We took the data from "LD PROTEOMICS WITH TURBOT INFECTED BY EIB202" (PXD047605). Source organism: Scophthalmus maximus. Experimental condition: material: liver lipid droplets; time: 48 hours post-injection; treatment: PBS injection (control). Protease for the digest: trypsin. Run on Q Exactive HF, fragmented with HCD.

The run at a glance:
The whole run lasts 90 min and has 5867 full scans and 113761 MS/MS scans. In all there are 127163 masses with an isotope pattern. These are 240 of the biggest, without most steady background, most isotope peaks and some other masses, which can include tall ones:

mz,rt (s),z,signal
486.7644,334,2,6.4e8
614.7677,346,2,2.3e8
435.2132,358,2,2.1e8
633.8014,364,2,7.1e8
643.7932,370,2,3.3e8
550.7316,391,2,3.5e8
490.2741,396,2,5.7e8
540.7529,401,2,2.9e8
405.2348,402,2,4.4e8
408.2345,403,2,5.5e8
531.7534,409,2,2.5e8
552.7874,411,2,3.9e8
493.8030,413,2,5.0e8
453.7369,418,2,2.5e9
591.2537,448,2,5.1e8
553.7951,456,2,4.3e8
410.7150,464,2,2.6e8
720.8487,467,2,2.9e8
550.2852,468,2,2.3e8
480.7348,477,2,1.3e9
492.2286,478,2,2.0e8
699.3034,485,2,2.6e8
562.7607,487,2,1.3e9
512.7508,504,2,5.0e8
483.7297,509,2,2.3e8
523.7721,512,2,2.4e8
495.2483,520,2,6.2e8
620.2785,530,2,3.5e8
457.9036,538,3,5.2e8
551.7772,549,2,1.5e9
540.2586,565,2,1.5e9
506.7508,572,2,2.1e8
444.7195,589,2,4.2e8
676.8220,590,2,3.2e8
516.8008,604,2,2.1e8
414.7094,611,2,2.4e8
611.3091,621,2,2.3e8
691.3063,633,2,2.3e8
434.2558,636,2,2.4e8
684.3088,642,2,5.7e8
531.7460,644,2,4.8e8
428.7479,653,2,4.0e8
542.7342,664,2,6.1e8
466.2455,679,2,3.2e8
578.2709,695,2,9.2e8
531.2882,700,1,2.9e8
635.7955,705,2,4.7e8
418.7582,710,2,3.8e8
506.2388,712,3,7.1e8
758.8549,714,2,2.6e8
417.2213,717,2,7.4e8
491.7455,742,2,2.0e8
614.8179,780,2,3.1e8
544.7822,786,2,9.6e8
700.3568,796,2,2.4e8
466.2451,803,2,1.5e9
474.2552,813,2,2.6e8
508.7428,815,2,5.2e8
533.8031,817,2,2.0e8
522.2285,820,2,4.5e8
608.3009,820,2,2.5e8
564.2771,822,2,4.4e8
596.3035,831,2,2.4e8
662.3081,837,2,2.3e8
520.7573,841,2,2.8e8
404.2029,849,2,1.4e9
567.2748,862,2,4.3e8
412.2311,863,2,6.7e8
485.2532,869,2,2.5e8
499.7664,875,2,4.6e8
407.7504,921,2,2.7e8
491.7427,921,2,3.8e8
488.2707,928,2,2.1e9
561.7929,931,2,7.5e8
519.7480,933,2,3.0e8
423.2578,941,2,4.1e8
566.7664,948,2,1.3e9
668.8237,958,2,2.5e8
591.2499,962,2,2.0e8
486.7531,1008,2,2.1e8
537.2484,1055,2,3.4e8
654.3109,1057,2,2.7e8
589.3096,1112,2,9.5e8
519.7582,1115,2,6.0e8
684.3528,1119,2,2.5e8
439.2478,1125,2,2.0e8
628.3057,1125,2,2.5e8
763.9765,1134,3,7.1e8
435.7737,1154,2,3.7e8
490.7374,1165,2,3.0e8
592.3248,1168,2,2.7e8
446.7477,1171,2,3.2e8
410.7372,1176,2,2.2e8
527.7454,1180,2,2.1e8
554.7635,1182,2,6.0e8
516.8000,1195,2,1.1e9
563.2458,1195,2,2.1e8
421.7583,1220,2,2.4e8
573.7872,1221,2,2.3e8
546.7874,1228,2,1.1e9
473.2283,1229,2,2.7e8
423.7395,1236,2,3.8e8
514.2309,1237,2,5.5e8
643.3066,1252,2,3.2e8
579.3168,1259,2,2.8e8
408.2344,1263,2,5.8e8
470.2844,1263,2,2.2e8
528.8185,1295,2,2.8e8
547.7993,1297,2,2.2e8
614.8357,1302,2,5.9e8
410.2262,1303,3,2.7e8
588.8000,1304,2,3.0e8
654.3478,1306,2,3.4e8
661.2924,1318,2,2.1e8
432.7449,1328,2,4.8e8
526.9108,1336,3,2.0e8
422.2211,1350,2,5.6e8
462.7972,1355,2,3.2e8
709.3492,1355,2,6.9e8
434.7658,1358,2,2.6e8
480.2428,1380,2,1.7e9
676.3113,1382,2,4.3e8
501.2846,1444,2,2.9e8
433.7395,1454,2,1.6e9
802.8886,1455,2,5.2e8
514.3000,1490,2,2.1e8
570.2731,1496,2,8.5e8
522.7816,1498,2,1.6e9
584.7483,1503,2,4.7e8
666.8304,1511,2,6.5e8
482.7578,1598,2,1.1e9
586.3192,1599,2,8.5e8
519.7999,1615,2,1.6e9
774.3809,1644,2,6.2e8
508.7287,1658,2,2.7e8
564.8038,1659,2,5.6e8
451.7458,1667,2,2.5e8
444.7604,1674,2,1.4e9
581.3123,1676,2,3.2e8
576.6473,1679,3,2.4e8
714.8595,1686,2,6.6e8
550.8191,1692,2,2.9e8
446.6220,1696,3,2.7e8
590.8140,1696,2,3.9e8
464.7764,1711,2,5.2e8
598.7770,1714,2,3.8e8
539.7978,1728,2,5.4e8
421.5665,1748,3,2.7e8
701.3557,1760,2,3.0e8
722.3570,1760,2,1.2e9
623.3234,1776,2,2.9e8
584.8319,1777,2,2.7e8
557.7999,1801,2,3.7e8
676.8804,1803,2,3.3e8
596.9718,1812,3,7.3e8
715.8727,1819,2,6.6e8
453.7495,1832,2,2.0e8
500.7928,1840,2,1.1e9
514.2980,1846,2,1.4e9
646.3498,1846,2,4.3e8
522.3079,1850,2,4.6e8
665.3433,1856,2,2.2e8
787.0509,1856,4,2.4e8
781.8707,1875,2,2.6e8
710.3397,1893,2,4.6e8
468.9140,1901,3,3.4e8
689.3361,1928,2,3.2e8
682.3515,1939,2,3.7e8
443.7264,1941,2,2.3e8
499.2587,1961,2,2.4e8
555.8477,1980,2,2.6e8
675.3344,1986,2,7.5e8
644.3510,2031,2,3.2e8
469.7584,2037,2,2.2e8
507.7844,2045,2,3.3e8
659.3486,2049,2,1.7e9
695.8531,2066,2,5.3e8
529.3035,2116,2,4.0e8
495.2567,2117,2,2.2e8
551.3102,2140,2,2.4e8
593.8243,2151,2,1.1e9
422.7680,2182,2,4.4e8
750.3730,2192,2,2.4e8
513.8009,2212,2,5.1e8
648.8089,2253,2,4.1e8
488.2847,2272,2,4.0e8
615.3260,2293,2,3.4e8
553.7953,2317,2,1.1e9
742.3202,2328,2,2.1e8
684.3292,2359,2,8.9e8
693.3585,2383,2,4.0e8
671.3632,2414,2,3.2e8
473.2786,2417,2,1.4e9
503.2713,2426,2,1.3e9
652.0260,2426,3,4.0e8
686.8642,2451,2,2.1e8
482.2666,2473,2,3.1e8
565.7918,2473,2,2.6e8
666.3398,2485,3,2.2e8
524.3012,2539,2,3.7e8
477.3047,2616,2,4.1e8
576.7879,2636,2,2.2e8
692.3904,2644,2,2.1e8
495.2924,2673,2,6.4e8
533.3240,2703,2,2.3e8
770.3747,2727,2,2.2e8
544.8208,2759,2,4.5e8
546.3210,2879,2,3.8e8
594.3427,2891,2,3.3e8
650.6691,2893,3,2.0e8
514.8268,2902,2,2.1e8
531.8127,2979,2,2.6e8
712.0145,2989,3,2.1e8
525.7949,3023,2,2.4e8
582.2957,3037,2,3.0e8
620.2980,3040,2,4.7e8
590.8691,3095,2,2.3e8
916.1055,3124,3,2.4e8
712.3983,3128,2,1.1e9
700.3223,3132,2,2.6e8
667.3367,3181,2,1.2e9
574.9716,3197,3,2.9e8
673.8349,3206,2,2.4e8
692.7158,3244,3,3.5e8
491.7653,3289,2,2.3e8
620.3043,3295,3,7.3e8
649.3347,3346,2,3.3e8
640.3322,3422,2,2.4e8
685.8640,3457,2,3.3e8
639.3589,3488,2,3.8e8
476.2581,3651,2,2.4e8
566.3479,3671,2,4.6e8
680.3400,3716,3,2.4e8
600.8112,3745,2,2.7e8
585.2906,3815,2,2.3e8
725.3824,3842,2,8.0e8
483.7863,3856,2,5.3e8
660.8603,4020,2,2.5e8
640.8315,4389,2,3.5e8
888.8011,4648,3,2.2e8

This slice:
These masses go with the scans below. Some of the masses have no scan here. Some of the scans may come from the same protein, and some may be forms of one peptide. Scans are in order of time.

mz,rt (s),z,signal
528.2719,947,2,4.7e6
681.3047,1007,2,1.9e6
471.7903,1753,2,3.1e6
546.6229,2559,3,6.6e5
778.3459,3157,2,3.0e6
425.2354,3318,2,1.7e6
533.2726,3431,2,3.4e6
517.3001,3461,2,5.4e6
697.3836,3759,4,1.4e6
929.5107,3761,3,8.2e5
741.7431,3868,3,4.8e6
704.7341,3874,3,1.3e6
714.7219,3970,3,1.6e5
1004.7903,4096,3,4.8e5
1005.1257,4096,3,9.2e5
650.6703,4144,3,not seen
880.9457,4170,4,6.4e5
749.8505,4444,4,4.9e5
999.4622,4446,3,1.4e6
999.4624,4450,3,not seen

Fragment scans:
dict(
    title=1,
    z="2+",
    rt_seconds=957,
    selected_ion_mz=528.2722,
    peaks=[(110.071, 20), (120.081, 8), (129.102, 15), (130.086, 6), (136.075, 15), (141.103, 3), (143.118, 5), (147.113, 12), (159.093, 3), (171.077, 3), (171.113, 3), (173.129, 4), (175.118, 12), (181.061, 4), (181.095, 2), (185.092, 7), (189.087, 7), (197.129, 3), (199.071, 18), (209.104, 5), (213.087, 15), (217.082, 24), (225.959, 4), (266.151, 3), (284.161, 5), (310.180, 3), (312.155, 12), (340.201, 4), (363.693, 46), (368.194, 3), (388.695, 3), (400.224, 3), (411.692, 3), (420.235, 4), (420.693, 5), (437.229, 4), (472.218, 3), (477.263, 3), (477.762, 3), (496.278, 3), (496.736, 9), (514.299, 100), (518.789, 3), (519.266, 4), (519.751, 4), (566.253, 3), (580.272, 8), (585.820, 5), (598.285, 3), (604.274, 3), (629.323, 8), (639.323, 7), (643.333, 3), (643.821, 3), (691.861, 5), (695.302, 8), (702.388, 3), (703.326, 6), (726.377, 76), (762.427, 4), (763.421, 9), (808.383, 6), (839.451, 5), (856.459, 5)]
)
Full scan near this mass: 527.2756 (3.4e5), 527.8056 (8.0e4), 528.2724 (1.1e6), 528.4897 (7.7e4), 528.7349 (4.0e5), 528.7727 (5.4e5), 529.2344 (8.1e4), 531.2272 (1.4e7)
Annotation:
y(1): 147.113
y(5): 514.299
y(6): 629.323
y(7): 726.377
y(7)++: 363.693
y(8)++: 420.235
b(2): 217.082
y(1)-H2O: 129.102
y(1)-NH3: 130.086
b(2)-H2O: 199.071
b(3)-H2O: 312.155
a(2): 189.087
precursor-H2O++: 519.266
int PD-CO: 185.092
int PD: 213.087
int PGNV: 368.194
int PDPGNV: 580.272
Call: ESIPDPGNVK (0.95)

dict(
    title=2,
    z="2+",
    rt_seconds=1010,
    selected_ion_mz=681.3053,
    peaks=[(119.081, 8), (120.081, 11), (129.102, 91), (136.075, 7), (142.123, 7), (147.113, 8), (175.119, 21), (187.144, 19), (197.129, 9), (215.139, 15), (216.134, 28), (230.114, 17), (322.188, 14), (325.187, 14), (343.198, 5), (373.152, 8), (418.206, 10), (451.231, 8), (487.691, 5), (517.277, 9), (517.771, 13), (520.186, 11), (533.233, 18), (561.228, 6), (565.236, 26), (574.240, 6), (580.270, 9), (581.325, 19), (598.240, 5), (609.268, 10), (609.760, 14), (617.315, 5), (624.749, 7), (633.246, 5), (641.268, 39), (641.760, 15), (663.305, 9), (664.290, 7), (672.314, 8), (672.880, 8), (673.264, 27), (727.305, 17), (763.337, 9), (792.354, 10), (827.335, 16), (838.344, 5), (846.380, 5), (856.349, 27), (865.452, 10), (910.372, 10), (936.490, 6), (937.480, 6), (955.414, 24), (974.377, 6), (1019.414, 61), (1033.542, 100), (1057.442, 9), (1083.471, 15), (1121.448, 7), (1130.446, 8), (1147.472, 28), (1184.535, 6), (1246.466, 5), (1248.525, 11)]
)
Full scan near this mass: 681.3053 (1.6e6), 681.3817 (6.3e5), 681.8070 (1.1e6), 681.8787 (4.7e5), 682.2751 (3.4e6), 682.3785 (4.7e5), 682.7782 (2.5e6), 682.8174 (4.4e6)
Annotation:
y(1): 175.119
y(2): 322.188
y(3): 451.231
y(4): 580.270
y(5): 727.305
y(6): 856.349
y(7): 1019.414
y(8): 1147.472
y(8)++: 574.240
y(9): 1248.525
b(2): 215.139
b(3): 343.198
y(5)-CH4SO: 663.305
y(6)-CH4SO: 792.354
y(6)-H2O: 838.344
y(7)-CH4SO: 955.414
y(8)-CH4SO: 1083.471
y(8)-NH3: 1130.446
y(8)-H2O++: 565.236
b(2)-H2O: 197.129
b(3)-H2O: 325.187
a(2): 187.144
immonium F: 120.081
immonium Y: 136.075
Call: ITQYEM(+15.99)EEFR (0.99)
Likely also present: QNFM(+15.99)M(+15.99)FDQDR (2+, m/z 682.27): y(3) 418.206, y(4) 533.233, y(6) 827.335, y(7) 974.377

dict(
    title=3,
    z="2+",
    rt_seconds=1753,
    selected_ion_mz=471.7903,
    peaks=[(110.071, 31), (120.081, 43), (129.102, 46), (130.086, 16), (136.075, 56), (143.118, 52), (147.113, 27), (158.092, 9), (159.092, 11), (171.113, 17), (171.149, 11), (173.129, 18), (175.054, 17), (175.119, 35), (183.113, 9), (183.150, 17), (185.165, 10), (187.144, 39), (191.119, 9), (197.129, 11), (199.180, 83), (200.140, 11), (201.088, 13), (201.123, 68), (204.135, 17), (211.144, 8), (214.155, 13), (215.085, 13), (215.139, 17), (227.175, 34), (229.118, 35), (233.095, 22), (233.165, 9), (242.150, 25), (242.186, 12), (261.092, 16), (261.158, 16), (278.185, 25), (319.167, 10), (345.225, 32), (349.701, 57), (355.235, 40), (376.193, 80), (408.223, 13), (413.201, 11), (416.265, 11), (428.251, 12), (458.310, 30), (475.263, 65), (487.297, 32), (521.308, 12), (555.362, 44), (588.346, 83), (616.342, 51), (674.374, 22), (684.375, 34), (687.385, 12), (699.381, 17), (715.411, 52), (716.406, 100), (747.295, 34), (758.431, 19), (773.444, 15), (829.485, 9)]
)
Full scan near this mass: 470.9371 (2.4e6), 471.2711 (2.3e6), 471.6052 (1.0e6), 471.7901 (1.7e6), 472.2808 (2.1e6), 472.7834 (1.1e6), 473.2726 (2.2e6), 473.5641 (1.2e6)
Annotation:
y(1): 175.119
y(4): 376.193
y(5): 475.263
y(6): 588.346
y(7): 716.406
y(8): 829.485
b(2): 227.175
b(3): 355.235
y(1)-NH3: 158.092
y(7)-NH3: 699.381
y(7)-H2O++: 349.701
a(2): 199.180
Call: LLQLVGSGR (0.99)
Likely also present: YTEHTDIPLGIR (3+, m/z 472.25): y(3) 345.225, y(4) 458.310, y(5) 555.362, b(6) 747.295

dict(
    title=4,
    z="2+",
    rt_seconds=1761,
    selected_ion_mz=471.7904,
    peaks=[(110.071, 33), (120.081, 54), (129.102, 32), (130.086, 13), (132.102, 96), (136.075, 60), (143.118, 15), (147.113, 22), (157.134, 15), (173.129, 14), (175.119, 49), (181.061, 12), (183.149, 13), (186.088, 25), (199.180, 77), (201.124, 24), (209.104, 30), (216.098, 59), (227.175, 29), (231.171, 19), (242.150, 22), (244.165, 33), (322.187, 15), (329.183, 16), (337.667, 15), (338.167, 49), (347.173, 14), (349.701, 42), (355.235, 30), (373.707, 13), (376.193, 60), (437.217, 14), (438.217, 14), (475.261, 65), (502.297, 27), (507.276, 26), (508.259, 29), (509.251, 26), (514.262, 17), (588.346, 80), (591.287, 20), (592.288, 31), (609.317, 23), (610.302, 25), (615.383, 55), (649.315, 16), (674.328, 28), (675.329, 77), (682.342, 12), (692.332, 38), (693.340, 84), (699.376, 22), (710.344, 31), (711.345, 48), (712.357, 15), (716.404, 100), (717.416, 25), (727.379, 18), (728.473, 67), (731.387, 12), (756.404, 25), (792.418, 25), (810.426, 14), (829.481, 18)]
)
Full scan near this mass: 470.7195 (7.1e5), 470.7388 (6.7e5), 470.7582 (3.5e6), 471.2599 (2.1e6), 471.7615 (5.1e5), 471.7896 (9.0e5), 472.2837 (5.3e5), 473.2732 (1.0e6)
Same precursor as scan 3 and at about the same time. Shared peaks include that scan's b(2), b(3), y(1), y(4), y(5), y(6), y(7) and y(8).
Annotation:
y(1): 175.119
y(4): 376.193
y(5): 475.261
y(6): 588.346
y(7): 716.404
y(8): 829.481
b(2): 227.175
b(3): 355.235
y(7)-NH3: 699.376
y(7)-H2O++: 349.701
a(2): 199.180
Call: LLQLVGSGR (0.99)

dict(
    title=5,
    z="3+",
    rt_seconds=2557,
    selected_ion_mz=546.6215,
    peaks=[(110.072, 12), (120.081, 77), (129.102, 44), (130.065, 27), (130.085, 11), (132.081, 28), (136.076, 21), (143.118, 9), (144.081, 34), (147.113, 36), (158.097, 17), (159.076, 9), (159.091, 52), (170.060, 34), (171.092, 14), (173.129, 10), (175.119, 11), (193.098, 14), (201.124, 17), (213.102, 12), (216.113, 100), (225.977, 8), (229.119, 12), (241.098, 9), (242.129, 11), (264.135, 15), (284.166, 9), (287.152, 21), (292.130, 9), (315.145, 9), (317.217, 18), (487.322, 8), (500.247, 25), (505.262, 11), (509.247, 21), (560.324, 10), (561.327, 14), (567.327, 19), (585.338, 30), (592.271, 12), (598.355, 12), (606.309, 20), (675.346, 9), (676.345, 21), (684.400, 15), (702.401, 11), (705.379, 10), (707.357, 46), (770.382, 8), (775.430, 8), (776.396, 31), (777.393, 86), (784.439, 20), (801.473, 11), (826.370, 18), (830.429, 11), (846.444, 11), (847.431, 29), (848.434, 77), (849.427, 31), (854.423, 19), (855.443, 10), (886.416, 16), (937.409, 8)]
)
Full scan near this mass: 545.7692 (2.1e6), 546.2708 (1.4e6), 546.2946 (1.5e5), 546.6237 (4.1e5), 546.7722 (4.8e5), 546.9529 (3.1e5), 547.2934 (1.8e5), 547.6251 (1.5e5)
Annotation:
y(1): 147.113
y(4): 505.262
y(5): 606.309
y(6): 707.357
y(7): 854.423
b(5): 598.355
b(6): 784.439
y(1)-H2O: 129.102
y(1)-NH3: 130.085
immonium F: 120.081
immonium W: 159.091
Call: KLLDQWFTTTQEK (0.95)

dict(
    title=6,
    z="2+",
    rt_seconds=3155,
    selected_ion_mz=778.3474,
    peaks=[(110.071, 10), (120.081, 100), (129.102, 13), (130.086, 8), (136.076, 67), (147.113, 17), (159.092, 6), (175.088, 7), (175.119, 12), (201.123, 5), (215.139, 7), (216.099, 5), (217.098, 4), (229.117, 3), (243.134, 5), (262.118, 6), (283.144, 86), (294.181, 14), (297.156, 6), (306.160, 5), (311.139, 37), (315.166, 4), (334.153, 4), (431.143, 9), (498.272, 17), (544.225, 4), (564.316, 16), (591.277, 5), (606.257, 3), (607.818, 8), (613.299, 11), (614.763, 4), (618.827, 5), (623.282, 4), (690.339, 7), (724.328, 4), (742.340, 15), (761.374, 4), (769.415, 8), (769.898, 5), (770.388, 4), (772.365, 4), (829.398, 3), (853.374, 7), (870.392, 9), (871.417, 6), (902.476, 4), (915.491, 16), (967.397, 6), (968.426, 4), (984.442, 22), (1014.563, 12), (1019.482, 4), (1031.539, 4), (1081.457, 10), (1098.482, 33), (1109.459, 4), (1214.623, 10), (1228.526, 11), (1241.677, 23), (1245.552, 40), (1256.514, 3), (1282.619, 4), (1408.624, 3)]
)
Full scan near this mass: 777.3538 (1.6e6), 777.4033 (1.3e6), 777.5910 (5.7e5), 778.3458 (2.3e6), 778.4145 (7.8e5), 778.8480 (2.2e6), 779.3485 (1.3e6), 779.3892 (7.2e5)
Annotation:
y(1): 147.113
y(2): 294.181
y(4): 498.272
y(5): 613.299
y(6): 742.340
y(7): 870.392
y(8): 984.442
y(9): 1098.482
y(10): 1245.552
y(10)++: 623.282
y(11): 1408.624
b(2): 311.139
y(1)-H2O: 129.102
y(1)-NH3: 130.086
y(6)-H2O: 724.328
y(7)-NH3: 853.374
y(9)-NH3: 1081.457
y(10)-NH3: 1228.526
y(10)-NH3++: 614.763
a(2): 283.144
int FN: 262.118
immonium F: 120.081
immonium Y: 136.076
Call: FYFNNQEDGFFK (0.99)

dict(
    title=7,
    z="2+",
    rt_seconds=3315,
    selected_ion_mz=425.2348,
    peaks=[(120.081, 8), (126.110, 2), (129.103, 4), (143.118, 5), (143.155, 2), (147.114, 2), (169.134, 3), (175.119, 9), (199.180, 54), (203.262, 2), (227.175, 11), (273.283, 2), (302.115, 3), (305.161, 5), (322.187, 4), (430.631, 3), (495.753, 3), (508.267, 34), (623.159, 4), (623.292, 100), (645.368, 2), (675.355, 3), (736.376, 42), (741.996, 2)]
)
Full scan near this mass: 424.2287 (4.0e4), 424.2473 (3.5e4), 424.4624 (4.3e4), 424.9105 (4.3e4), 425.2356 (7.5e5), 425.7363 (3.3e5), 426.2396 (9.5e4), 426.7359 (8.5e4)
Annotation: no assignments
Call: no reliable match

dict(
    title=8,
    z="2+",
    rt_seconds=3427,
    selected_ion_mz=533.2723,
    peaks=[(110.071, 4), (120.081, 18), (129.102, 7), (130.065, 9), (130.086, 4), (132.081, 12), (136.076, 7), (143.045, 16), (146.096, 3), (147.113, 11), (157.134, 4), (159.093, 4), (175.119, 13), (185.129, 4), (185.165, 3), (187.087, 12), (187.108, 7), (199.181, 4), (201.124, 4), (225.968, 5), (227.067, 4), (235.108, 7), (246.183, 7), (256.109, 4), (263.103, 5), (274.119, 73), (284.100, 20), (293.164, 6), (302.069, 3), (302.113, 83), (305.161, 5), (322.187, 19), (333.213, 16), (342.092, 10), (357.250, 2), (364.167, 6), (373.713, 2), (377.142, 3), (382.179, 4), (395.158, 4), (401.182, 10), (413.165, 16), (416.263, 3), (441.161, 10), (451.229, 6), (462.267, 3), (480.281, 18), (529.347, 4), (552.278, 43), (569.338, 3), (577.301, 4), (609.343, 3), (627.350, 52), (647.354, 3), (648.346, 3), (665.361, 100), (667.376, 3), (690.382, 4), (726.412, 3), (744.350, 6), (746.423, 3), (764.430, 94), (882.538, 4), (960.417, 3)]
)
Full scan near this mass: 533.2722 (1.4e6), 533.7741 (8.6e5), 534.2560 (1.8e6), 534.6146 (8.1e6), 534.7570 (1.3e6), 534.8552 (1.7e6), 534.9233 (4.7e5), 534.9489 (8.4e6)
Annotation:
y(1): 175.119
y(2): 322.187
y(3): 451.229
y(4): 552.278
y(5): 665.361
y(6): 764.430
b(2): 302.113
b(3): 401.182
b(6): 744.350
y(2)-NH3: 305.161
y(5)-H2O: 647.354
y(6)-H2O: 746.423
y(6)-H2O++: 373.713
b(2)-H2O: 284.100
a(2): 274.119
immonium F: 120.081
immonium W: 159.093
Call: DWVLTEFR (0.99)

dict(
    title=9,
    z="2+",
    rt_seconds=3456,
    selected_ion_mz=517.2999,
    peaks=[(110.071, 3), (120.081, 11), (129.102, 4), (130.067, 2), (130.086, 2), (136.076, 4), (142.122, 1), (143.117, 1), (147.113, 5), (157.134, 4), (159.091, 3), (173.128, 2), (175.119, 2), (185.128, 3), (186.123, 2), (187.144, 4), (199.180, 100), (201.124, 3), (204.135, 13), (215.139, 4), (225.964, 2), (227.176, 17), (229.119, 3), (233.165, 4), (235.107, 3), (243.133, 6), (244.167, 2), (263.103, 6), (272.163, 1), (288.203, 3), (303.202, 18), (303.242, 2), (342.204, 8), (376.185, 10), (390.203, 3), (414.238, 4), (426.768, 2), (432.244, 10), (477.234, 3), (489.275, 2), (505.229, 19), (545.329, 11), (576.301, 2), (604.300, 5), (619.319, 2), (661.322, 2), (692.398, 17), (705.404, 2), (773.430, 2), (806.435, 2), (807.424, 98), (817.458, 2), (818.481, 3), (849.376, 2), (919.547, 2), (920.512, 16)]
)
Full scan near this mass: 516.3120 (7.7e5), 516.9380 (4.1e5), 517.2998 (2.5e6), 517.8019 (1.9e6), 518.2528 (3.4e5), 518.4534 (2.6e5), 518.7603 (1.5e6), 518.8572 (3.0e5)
Annotation:
y(1): 147.113
y(2): 204.135
y(3): 303.202
y(4): 432.244
y(5): 545.329
y(6): 692.398
y(7): 807.424
y(8): 920.512
b(2): 227.176
b(3): 342.204
b(4): 489.275
y(1)-H2O: 129.102
y(1)-NH3: 130.086
y(2)-H2O: 186.123
y(4)-H2O: 414.238
a(2): 199.180
int ID-CO: 201.124
int LE-CO: 215.139
int ID: 229.119
int DF-CO: 235.107
int LE: 243.133
int DF: 263.103
int IDF: 376.185
int FLE: 390.203
int DFLE: 505.229
immonium F: 120.081
Call: LIDFLEVGK (0.99)

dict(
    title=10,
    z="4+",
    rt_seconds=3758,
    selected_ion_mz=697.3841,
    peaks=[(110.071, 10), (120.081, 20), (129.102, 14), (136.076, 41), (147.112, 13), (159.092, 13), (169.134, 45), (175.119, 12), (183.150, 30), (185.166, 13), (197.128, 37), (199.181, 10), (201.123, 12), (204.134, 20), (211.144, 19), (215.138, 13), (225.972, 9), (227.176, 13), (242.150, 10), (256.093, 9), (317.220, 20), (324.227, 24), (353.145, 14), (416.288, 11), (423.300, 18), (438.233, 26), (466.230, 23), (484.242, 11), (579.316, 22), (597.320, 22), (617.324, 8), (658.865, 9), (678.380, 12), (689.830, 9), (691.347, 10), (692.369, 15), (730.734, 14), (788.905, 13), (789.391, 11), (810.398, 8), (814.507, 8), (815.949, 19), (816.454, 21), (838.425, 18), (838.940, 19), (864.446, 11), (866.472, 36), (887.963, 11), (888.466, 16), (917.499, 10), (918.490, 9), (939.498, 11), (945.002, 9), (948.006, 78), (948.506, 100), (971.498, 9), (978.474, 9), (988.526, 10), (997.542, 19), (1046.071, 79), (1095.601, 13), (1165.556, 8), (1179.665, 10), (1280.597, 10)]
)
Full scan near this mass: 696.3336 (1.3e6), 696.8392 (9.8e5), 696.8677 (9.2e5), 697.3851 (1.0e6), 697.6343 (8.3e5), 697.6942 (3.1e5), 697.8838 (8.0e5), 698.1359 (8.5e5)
Annotation:
y(1): 147.112
y(2): 204.134
y(3): 317.220
y(4): 416.288
y(8): 814.507
y(11): 1179.665
y(12)++: 658.865
y(15)++: 815.949
y(16)++: 866.472
y(17)++: 948.006
y(18)++: 997.542
y(19)++: 1046.071
y(20)++: 1095.601
y(20)+++: 730.734
b(5): 484.242
b(6): 597.320
y(1)-H2O: 129.102
y(17)-NH3++: 939.498
y(18)-H2O++: 988.526
b(3)-H2O: 256.093
b(4)-H2O: 353.145
b(5)-H2O: 466.230
b(6)-H2O: 579.316
b(7)-H2O: 678.380
b(16)-NH3++: 864.446
int VP-CO: 169.134
int PI-CO: 183.150
int VP: 197.128
int IL-CO: 199.181
int PI: 211.144
int IL: 227.176
int PIL: 324.227
int PILV: 423.300
immonium H: 110.071
immonium Y: 136.076
y(15)++ 13C: 816.454
y(17)++ 13C: 948.506
Call: EGSPILVPVYTSNLHHEVELGVVIGK (0.99)

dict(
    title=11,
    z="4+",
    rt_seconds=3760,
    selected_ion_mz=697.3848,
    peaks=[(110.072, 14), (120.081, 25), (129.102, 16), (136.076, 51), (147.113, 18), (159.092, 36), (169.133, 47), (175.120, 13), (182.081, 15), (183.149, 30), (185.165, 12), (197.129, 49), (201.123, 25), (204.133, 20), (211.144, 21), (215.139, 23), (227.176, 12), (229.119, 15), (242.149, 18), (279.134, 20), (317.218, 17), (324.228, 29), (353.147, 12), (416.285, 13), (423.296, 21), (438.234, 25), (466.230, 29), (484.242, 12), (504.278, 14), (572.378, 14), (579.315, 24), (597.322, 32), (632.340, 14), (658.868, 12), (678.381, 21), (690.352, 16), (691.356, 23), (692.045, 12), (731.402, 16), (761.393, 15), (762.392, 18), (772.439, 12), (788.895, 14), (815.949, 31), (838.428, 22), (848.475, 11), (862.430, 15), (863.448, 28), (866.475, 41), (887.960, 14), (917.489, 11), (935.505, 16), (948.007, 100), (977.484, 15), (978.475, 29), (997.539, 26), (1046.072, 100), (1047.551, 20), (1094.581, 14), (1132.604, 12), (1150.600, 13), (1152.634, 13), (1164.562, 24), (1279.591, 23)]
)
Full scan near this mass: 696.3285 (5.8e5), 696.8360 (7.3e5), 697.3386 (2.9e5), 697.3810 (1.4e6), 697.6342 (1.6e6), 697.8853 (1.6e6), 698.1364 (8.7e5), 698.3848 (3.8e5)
Same precursor as scan 10 and at about the same time. Shared peaks include scan 10's y(3), y(4), y(12)++, y(15)++, y(16)++, y(17)++, y(18)++ and y(19)++.
Annotation:
y(1): 147.113
y(2): 204.133
y(3): 317.218
y(4): 416.285
y(6): 572.378
y(12)++: 658.868
y(14)++: 772.439
y(15)++: 815.949
y(16)++: 866.475
y(17)++: 948.007
y(17)+++: 632.340
y(18)++: 997.539
y(19)++: 1046.072
b(5): 484.242
b(6): 597.322
y(1)-H2O: 129.102
b(4)-H2O: 353.147
b(5)-H2O: 466.230
b(6)-H2O: 579.315
b(7)-H2O: 678.381
int VP-CO: 169.133
int PI-CO: 183.149
int VP: 197.129
int EV-CO: 201.123
int PI: 211.144
int IL: 227.176
int EV: 229.119
int PIL: 324.228
int PILV: 423.296
immonium H: 110.072
immonium Y: 136.076
Call: EGSPILVPVYTSNLHHEVELGVVIGK (0.99)

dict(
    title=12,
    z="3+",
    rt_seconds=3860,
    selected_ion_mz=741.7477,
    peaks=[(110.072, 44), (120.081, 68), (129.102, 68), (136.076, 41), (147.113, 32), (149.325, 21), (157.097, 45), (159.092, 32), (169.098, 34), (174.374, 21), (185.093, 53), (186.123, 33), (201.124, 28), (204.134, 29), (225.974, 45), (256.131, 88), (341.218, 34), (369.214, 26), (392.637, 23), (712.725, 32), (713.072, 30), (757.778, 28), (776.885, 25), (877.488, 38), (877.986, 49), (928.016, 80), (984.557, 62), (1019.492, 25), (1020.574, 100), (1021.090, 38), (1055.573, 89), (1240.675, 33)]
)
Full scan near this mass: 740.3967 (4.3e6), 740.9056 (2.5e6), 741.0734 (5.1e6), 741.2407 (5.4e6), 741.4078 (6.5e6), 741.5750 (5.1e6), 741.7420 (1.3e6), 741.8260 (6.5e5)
Annotation:
y(1): 147.113
y(2): 204.134
y(9): 1055.573
y(11): 1240.675
y(16)++: 877.488
y(17)++: 928.016
y(18)++: 984.557
b(2): 185.093
b(3): 256.131
b(4): 369.214
y(1)-H2O: 129.102
y(2)-H2O: 186.123
a(2): 157.097
a(4): 341.218
int PA: 169.098
immonium Y: 136.076
y(16)++ 13C: 877.986
Call: SPALTALDITGKPLYTLTYGK (0.90)

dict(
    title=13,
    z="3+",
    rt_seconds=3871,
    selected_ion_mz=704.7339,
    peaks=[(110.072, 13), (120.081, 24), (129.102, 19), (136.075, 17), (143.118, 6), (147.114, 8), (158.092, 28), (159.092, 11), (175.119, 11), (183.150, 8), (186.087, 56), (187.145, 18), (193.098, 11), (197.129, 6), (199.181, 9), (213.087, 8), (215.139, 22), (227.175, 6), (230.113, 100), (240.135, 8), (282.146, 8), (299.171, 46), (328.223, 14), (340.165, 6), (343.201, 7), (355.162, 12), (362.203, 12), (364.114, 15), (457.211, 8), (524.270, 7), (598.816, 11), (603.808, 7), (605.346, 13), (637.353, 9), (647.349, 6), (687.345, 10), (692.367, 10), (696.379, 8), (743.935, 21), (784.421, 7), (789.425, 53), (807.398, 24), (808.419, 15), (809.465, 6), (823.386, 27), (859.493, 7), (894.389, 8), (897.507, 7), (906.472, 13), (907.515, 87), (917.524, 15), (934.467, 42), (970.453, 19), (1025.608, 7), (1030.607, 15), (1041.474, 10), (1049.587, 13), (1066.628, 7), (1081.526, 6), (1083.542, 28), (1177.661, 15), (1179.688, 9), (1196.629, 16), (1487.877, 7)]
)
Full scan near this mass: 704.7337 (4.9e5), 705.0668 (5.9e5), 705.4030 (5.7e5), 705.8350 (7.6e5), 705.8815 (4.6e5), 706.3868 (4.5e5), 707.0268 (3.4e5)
Annotation:
y(1): 175.119
y(6): 692.367
y(7): 789.425
y(8): 917.524
y(9): 1030.607
y(10): 1177.661
y(13)++: 743.935
y(16)++: 907.515
y(16)+++: 605.346
b(2): 186.087
b(3): 299.171
b(3)-NH3: 282.146
a(2): 158.092
int PTEPV: 524.270
int PTEPVL: 637.353
immonium F: 120.081
immonium Y: 136.075
Call: NAIPTEPVLFLKPPSAYVR (0.99)

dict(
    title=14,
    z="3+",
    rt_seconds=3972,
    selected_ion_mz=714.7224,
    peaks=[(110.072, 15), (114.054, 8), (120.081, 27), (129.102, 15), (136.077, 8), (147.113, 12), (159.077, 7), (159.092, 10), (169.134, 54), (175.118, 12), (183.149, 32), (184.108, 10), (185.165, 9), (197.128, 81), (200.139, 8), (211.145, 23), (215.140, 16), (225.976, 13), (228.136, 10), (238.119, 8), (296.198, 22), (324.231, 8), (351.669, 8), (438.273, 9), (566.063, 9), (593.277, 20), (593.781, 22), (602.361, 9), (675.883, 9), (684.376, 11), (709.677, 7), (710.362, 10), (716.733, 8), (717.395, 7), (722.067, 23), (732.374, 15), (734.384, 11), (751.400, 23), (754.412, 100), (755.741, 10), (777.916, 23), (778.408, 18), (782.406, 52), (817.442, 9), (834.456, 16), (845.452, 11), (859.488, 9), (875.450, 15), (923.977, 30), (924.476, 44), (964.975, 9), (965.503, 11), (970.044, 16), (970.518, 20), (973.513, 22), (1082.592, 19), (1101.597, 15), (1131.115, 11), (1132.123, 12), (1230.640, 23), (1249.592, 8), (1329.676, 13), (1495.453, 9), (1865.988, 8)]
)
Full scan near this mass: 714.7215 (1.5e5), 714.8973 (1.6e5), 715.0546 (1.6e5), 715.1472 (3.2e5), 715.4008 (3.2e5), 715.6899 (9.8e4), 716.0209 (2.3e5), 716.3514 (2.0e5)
Annotation: no assignments
Call: no peptide assigned

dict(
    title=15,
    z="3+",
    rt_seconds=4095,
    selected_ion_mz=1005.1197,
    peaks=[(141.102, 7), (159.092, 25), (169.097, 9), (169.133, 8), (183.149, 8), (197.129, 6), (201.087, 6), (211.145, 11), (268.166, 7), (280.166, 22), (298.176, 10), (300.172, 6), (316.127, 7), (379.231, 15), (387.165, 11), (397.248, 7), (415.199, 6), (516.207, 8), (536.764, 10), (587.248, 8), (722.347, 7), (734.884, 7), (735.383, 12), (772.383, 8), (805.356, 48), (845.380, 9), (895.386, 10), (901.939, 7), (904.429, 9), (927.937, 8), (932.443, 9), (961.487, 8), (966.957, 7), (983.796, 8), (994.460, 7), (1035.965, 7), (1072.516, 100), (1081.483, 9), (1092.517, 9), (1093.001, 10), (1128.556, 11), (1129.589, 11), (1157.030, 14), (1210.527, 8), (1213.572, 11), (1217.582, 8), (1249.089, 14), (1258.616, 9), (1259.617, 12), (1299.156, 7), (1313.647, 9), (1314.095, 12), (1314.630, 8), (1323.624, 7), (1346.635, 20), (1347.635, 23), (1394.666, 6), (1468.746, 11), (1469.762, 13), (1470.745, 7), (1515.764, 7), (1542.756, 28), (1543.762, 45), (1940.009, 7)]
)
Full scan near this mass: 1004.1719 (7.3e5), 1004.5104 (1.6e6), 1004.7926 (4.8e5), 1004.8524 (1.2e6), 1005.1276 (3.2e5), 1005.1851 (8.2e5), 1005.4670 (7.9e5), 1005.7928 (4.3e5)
Annotation:
y(7): 895.386
y(8): 994.460
y(9): 1081.483
y(10): 1210.527
y(11): 1323.624
y(12): 1394.666
y(15)++: 927.937
y(17)++: 1035.965
y(18)++: 1092.517
y(19)++: 1157.030
y(20)++: 1213.572
y(21)++: 1249.089
b(2): 201.087
b(3): 387.165
b(4): 516.207
b(5): 587.248
b(14)++: 845.380
b(15)++: 901.939
y(11)-CH4SO: 1259.617
immonium W: 159.092
Call: AEWEALELTDHHWALESVEEDLM(+15.99)SR at M+1 (0.90)

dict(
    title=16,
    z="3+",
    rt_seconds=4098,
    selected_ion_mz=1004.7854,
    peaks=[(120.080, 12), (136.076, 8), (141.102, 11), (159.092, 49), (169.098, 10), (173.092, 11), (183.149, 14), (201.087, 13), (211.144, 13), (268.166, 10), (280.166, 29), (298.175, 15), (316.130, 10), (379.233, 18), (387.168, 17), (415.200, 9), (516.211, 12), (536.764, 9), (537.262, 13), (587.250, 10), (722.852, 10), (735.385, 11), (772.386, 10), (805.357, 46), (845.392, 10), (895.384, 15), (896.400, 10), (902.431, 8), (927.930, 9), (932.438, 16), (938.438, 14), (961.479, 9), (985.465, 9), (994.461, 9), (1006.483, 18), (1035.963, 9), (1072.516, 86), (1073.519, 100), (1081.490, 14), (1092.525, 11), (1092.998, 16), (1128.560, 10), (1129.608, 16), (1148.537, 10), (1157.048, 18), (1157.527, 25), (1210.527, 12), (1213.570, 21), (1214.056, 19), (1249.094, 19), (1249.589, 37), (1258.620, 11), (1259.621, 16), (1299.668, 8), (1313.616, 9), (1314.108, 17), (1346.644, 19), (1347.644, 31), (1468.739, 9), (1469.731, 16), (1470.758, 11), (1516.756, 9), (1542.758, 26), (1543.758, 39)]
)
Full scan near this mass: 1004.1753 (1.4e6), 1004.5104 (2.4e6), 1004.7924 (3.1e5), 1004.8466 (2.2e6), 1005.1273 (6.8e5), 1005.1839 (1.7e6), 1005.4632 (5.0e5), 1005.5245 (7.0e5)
Annotation:
y(7): 895.384
y(8): 994.461
y(9): 1081.490
y(10): 1210.527
y(15)++: 927.930
y(17)++: 1035.963
y(18)++: 1092.525
y(19)++: 1157.048
y(20)++: 1213.570
y(21)++: 1249.094
y(22)++: 1313.616
b(2): 201.087
b(3): 387.168
b(4): 516.211
b(5): 587.250
b(14)++: 845.392
y(11)-CH4SO: 1259.621
y(19)-NH3++: 1148.537
a(2): 173.092
immonium W: 159.092
y(21)++ 13C: 1249.589
y(22)++ 13C: 1314.108
Call: AEWEALELTDHHWALESVEEDLM(+15.99)SR (0.90)
Likely also present: IWDPATDRYEVPVPLSVPAVPETDESK (3+, m/z 1004.17): b(3) 415.200, y(7) 805.357, y(10) 1072.516, y(12) 1258.620, b(11) 1346.644, b(13) 1542.758

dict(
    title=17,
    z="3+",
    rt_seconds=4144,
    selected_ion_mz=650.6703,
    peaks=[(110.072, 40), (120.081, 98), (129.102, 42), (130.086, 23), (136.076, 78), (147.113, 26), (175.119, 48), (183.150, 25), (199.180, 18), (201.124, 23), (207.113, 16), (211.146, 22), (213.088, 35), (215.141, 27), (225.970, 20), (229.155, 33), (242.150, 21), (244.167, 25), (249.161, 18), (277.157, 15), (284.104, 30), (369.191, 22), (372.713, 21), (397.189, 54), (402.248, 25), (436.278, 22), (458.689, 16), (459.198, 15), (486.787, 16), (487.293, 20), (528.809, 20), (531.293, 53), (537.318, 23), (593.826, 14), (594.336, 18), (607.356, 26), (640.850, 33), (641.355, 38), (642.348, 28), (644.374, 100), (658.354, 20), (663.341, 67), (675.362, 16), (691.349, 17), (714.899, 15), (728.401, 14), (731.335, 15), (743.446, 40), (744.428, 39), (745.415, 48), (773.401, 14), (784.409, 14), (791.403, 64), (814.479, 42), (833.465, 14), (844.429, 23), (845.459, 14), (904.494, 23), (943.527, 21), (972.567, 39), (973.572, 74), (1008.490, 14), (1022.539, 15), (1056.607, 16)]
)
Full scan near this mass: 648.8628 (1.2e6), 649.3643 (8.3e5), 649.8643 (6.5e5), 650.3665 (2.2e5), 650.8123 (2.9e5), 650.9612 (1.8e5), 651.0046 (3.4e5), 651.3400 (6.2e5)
Annotation:
y(1): 175.119
y(3): 402.248
y(4): 531.293
y(5): 644.374
y(6): 743.446
y(7): 814.479
y(8): 943.527
b(7): 731.335
b(8): 844.429
a(2): 207.113
immonium F: 120.081
immonium Y: 136.076
Call: FSPAQAELYEAVLEVQR (0.99)

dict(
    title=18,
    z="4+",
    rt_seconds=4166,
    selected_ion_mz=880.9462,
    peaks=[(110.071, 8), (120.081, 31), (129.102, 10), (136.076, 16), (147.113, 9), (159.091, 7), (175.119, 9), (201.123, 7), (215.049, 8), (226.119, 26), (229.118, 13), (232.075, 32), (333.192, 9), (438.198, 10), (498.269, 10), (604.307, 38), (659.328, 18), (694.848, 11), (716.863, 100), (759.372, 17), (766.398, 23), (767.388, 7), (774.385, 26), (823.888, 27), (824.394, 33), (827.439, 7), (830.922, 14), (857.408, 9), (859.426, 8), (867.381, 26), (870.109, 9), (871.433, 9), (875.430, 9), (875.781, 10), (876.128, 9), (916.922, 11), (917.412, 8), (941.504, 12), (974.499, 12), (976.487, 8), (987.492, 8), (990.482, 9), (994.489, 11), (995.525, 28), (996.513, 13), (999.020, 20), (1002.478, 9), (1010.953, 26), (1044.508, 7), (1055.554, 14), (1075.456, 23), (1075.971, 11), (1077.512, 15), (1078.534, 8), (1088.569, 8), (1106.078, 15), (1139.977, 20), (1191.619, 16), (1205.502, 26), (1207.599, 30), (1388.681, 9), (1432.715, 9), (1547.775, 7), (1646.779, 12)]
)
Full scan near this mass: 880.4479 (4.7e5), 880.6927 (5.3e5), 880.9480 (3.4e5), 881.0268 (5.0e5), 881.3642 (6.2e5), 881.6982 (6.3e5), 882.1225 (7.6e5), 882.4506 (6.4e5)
Annotation:
y(1): 175.119
y(9): 995.525
y(9)++: 498.269
y(11): 1207.599
y(11)++: 604.307
y(13): 1432.715
y(13)++: 716.863
y(14)++: 766.398
y(15)++: 830.922
b(7): 827.439
b(8): 974.499
b(11)++: 659.328
b(12): 1388.681
b(12)++: 694.848
b(13)++: 759.372
b(14): 1646.779
b(14)++: 823.888
b(17)++: 994.489
y(6)-H2O++: 333.192
b(15)-H2O++: 871.433
int LS: 201.123
int PQ: 226.119
int LD: 229.118
int PQPD: 438.198
immonium F: 120.081
b(14)++ 13C: 824.394
Call: RPPLSEFFLDDAEEIVEVPQPDPNTPKPEGR at M+2 (0.90)

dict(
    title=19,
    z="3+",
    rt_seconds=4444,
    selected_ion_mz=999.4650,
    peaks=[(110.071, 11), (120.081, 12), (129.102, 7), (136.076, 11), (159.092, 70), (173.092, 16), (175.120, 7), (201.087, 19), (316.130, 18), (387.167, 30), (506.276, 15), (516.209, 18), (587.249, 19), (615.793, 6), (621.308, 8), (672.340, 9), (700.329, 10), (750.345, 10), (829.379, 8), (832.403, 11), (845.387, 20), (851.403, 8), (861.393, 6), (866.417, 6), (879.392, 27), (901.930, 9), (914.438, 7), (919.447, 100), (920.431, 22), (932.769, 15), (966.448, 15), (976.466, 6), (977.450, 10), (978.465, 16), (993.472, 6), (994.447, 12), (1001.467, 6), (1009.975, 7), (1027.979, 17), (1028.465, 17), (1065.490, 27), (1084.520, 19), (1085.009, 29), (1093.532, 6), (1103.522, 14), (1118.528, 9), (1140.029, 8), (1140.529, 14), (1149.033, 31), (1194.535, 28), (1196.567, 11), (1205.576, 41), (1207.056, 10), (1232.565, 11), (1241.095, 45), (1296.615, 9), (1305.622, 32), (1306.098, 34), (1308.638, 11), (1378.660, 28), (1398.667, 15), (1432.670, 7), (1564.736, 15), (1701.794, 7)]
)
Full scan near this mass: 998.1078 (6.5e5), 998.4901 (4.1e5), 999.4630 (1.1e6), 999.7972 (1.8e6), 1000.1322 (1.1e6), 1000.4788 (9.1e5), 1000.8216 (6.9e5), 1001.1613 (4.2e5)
Against scan 16, the neutral mass is about 15.96 Da lighter. Shared peaks include scan 16's b(2), b(3), b(4), b(5) and b(14)++. Moved by the same mass, divided by the ion's charge: scan 16's y(17)++ to 1027.979, y(20)++ to 1205.576, y(21)++ to 1241.095, y(22)++ to 1305.622.
Annotation:
y(1): 175.120
y(4): 506.276
y(5): 621.308
y(6): 750.345
y(7): 879.392
y(8): 978.465
y(9): 1065.490
y(10): 1194.535
y(12): 1378.660
y(13): 1564.736
y(14): 1701.794
y(14)++: 851.403
y(16)++: 977.450
y(17)++: 1027.979
y(18)++: 1084.520
y(19)++: 1149.033
y(20)++: 1205.576
y(21)++: 1241.095
y(22)++: 1305.622
y(23)++: 1398.667
y(23)+++: 932.769
b(2): 201.087
b(3): 387.167
b(4): 516.209
b(5): 587.249
b(6): 700.329
b(7): 829.379
b(12): 1432.670
b(14)++: 845.387
b(15)++: 901.930
b(16)++: 966.448
b(17)++: 1009.975
y(7)-H2O: 861.393
y(19)-H2O++: 1140.029
y(20)-H2O++: 1196.567
y(21)-NH3++: 1232.565
y(22)-H2O++: 1296.615
b(10)-H2O: 1140.529
a(2): 173.092
a(6): 672.340
precursor-H2O+++: 993.472
int EW: 316.130
immonium H: 110.071
immonium W: 159.092
Call: AEWEALELTDHHWALESVEEDLMSR (0.99)

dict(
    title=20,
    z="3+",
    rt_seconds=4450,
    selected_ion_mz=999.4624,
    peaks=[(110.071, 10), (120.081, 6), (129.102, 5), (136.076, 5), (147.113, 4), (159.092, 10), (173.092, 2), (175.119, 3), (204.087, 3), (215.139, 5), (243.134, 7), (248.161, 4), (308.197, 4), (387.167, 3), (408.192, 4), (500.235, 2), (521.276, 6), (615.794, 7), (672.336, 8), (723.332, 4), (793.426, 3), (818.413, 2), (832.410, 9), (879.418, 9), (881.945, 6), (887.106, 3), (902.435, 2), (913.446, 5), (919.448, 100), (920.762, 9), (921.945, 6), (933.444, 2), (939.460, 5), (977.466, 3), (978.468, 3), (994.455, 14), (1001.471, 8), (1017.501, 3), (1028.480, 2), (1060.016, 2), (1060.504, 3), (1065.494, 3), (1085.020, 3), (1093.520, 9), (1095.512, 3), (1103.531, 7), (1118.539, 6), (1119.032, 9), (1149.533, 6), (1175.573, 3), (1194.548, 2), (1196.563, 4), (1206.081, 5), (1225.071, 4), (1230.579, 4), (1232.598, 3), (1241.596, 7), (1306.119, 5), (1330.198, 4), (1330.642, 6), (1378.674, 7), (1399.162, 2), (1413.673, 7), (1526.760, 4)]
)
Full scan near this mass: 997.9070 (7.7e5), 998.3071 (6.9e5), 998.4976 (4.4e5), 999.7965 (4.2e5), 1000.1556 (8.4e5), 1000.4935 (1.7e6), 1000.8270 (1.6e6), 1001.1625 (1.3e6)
The same precursor as scan 19 and at about the same time. Recurring here: that scan's b(3), y(1), y(8), y(9), y(10), y(12) and y(16)++.
Annotation:
y(1): 175.119
y(8): 978.468
y(9): 1065.494
y(10): 1194.548
y(12): 1378.674
y(16)++: 977.466
b(3): 387.167
y(20)-H2O++: 1196.563
y(21)-NH3++: 1232.598
a(2): 173.092
immonium H: 110.071
immonium W: 159.092
Call: AEWEALELTDHHWALESVEEDLMSR (0.90)

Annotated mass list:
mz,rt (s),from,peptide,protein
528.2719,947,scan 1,ESIPDPGNVK,FAHD1
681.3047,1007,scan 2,ITQYEM(+15.99)EEFR,RNA helicase (A0A2U9BRM8)
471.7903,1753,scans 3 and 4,LLQLVGSGR,RNA helicase (A0A2U9BRM8)
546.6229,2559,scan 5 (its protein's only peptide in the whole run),KLLDQWFTTTQEK,C1q domain-containing protein (A0A6A4TEB1) (rests on one peptide)
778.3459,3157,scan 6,FYFNNQEDGFFK,emc3
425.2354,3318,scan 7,unlabelled,-
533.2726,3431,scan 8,DWVLTEFR,RNA helicase (A0A2U9BRM8)
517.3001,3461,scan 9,LIDFLEVGK,RNA helicase (A0A2U9BRM8)
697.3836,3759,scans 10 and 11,EGSPILVPVYTSNLHHEVELGVVIGK,FAHD1
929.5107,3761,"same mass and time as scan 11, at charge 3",EGSPILVPVYTSNLHHEVELGVVIGK,FAHD1
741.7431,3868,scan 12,SPALTALDITGKPLYTLTYGK,dip2ba
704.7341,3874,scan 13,NAIPTEPVLFLKPPSAYVR,FAHD1
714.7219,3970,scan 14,unlabelled,-
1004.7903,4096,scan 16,AEWEALELTDHHWALESVEEDLM(+15.99)SR,emc3
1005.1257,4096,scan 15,AEWEALELTDHHWALESVEEDLM(+15.99)SR at M+1,emc3
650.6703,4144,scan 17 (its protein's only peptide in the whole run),FSPAQAELYEAVLEVQR,Putative Xaa-Pro aminopeptidase 3 (A0A2U9CPM6) (rests on one peptide)
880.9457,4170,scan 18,RPPLSEFFLDDAEEIVEVPQPDPNTPKPEGR at M+2,dip2ba
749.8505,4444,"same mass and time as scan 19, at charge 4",AEWEALELTDHHWALESVEEDLMSR,emc3
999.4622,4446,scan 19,AEWEALELTDHHWALESVEEDLMSR,emc3
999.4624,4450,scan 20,AEWEALELTDHHWALESVEEDLMSR,emc3

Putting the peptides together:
- Scans 1, 10, 11 and 13: 3 peptides of Oxaloacetate tautomerase FAHD1, mitochondrial (FAHD1, A0A6A4SEQ5). These scans cover residues 32-76 and 134-143 of its 220 residues.
- Scans 2, 3, 4, 8 and 9: 4 peptides of RNA helicase (LOC118312375, A0A2U9BRM8). These scans cover residues 69-78, 229-237, 382-389 and 472-480 of its 656 residues.
- Scans 6, 15, 16, 19 and 20: 2 peptides of ER membrane protein complex subunit 3 (emc3, A0A2U9BFR7). These scans cover residues 78-89 and 220-244 of its 261 residues.
- Scans 12 and 18: 2 peptides of Disco-interacting protein 2 homolog Ba (dip2ba, A0A8D3DHV3). These scans cover residues 297-327 and 361-381 of its 1602 residues.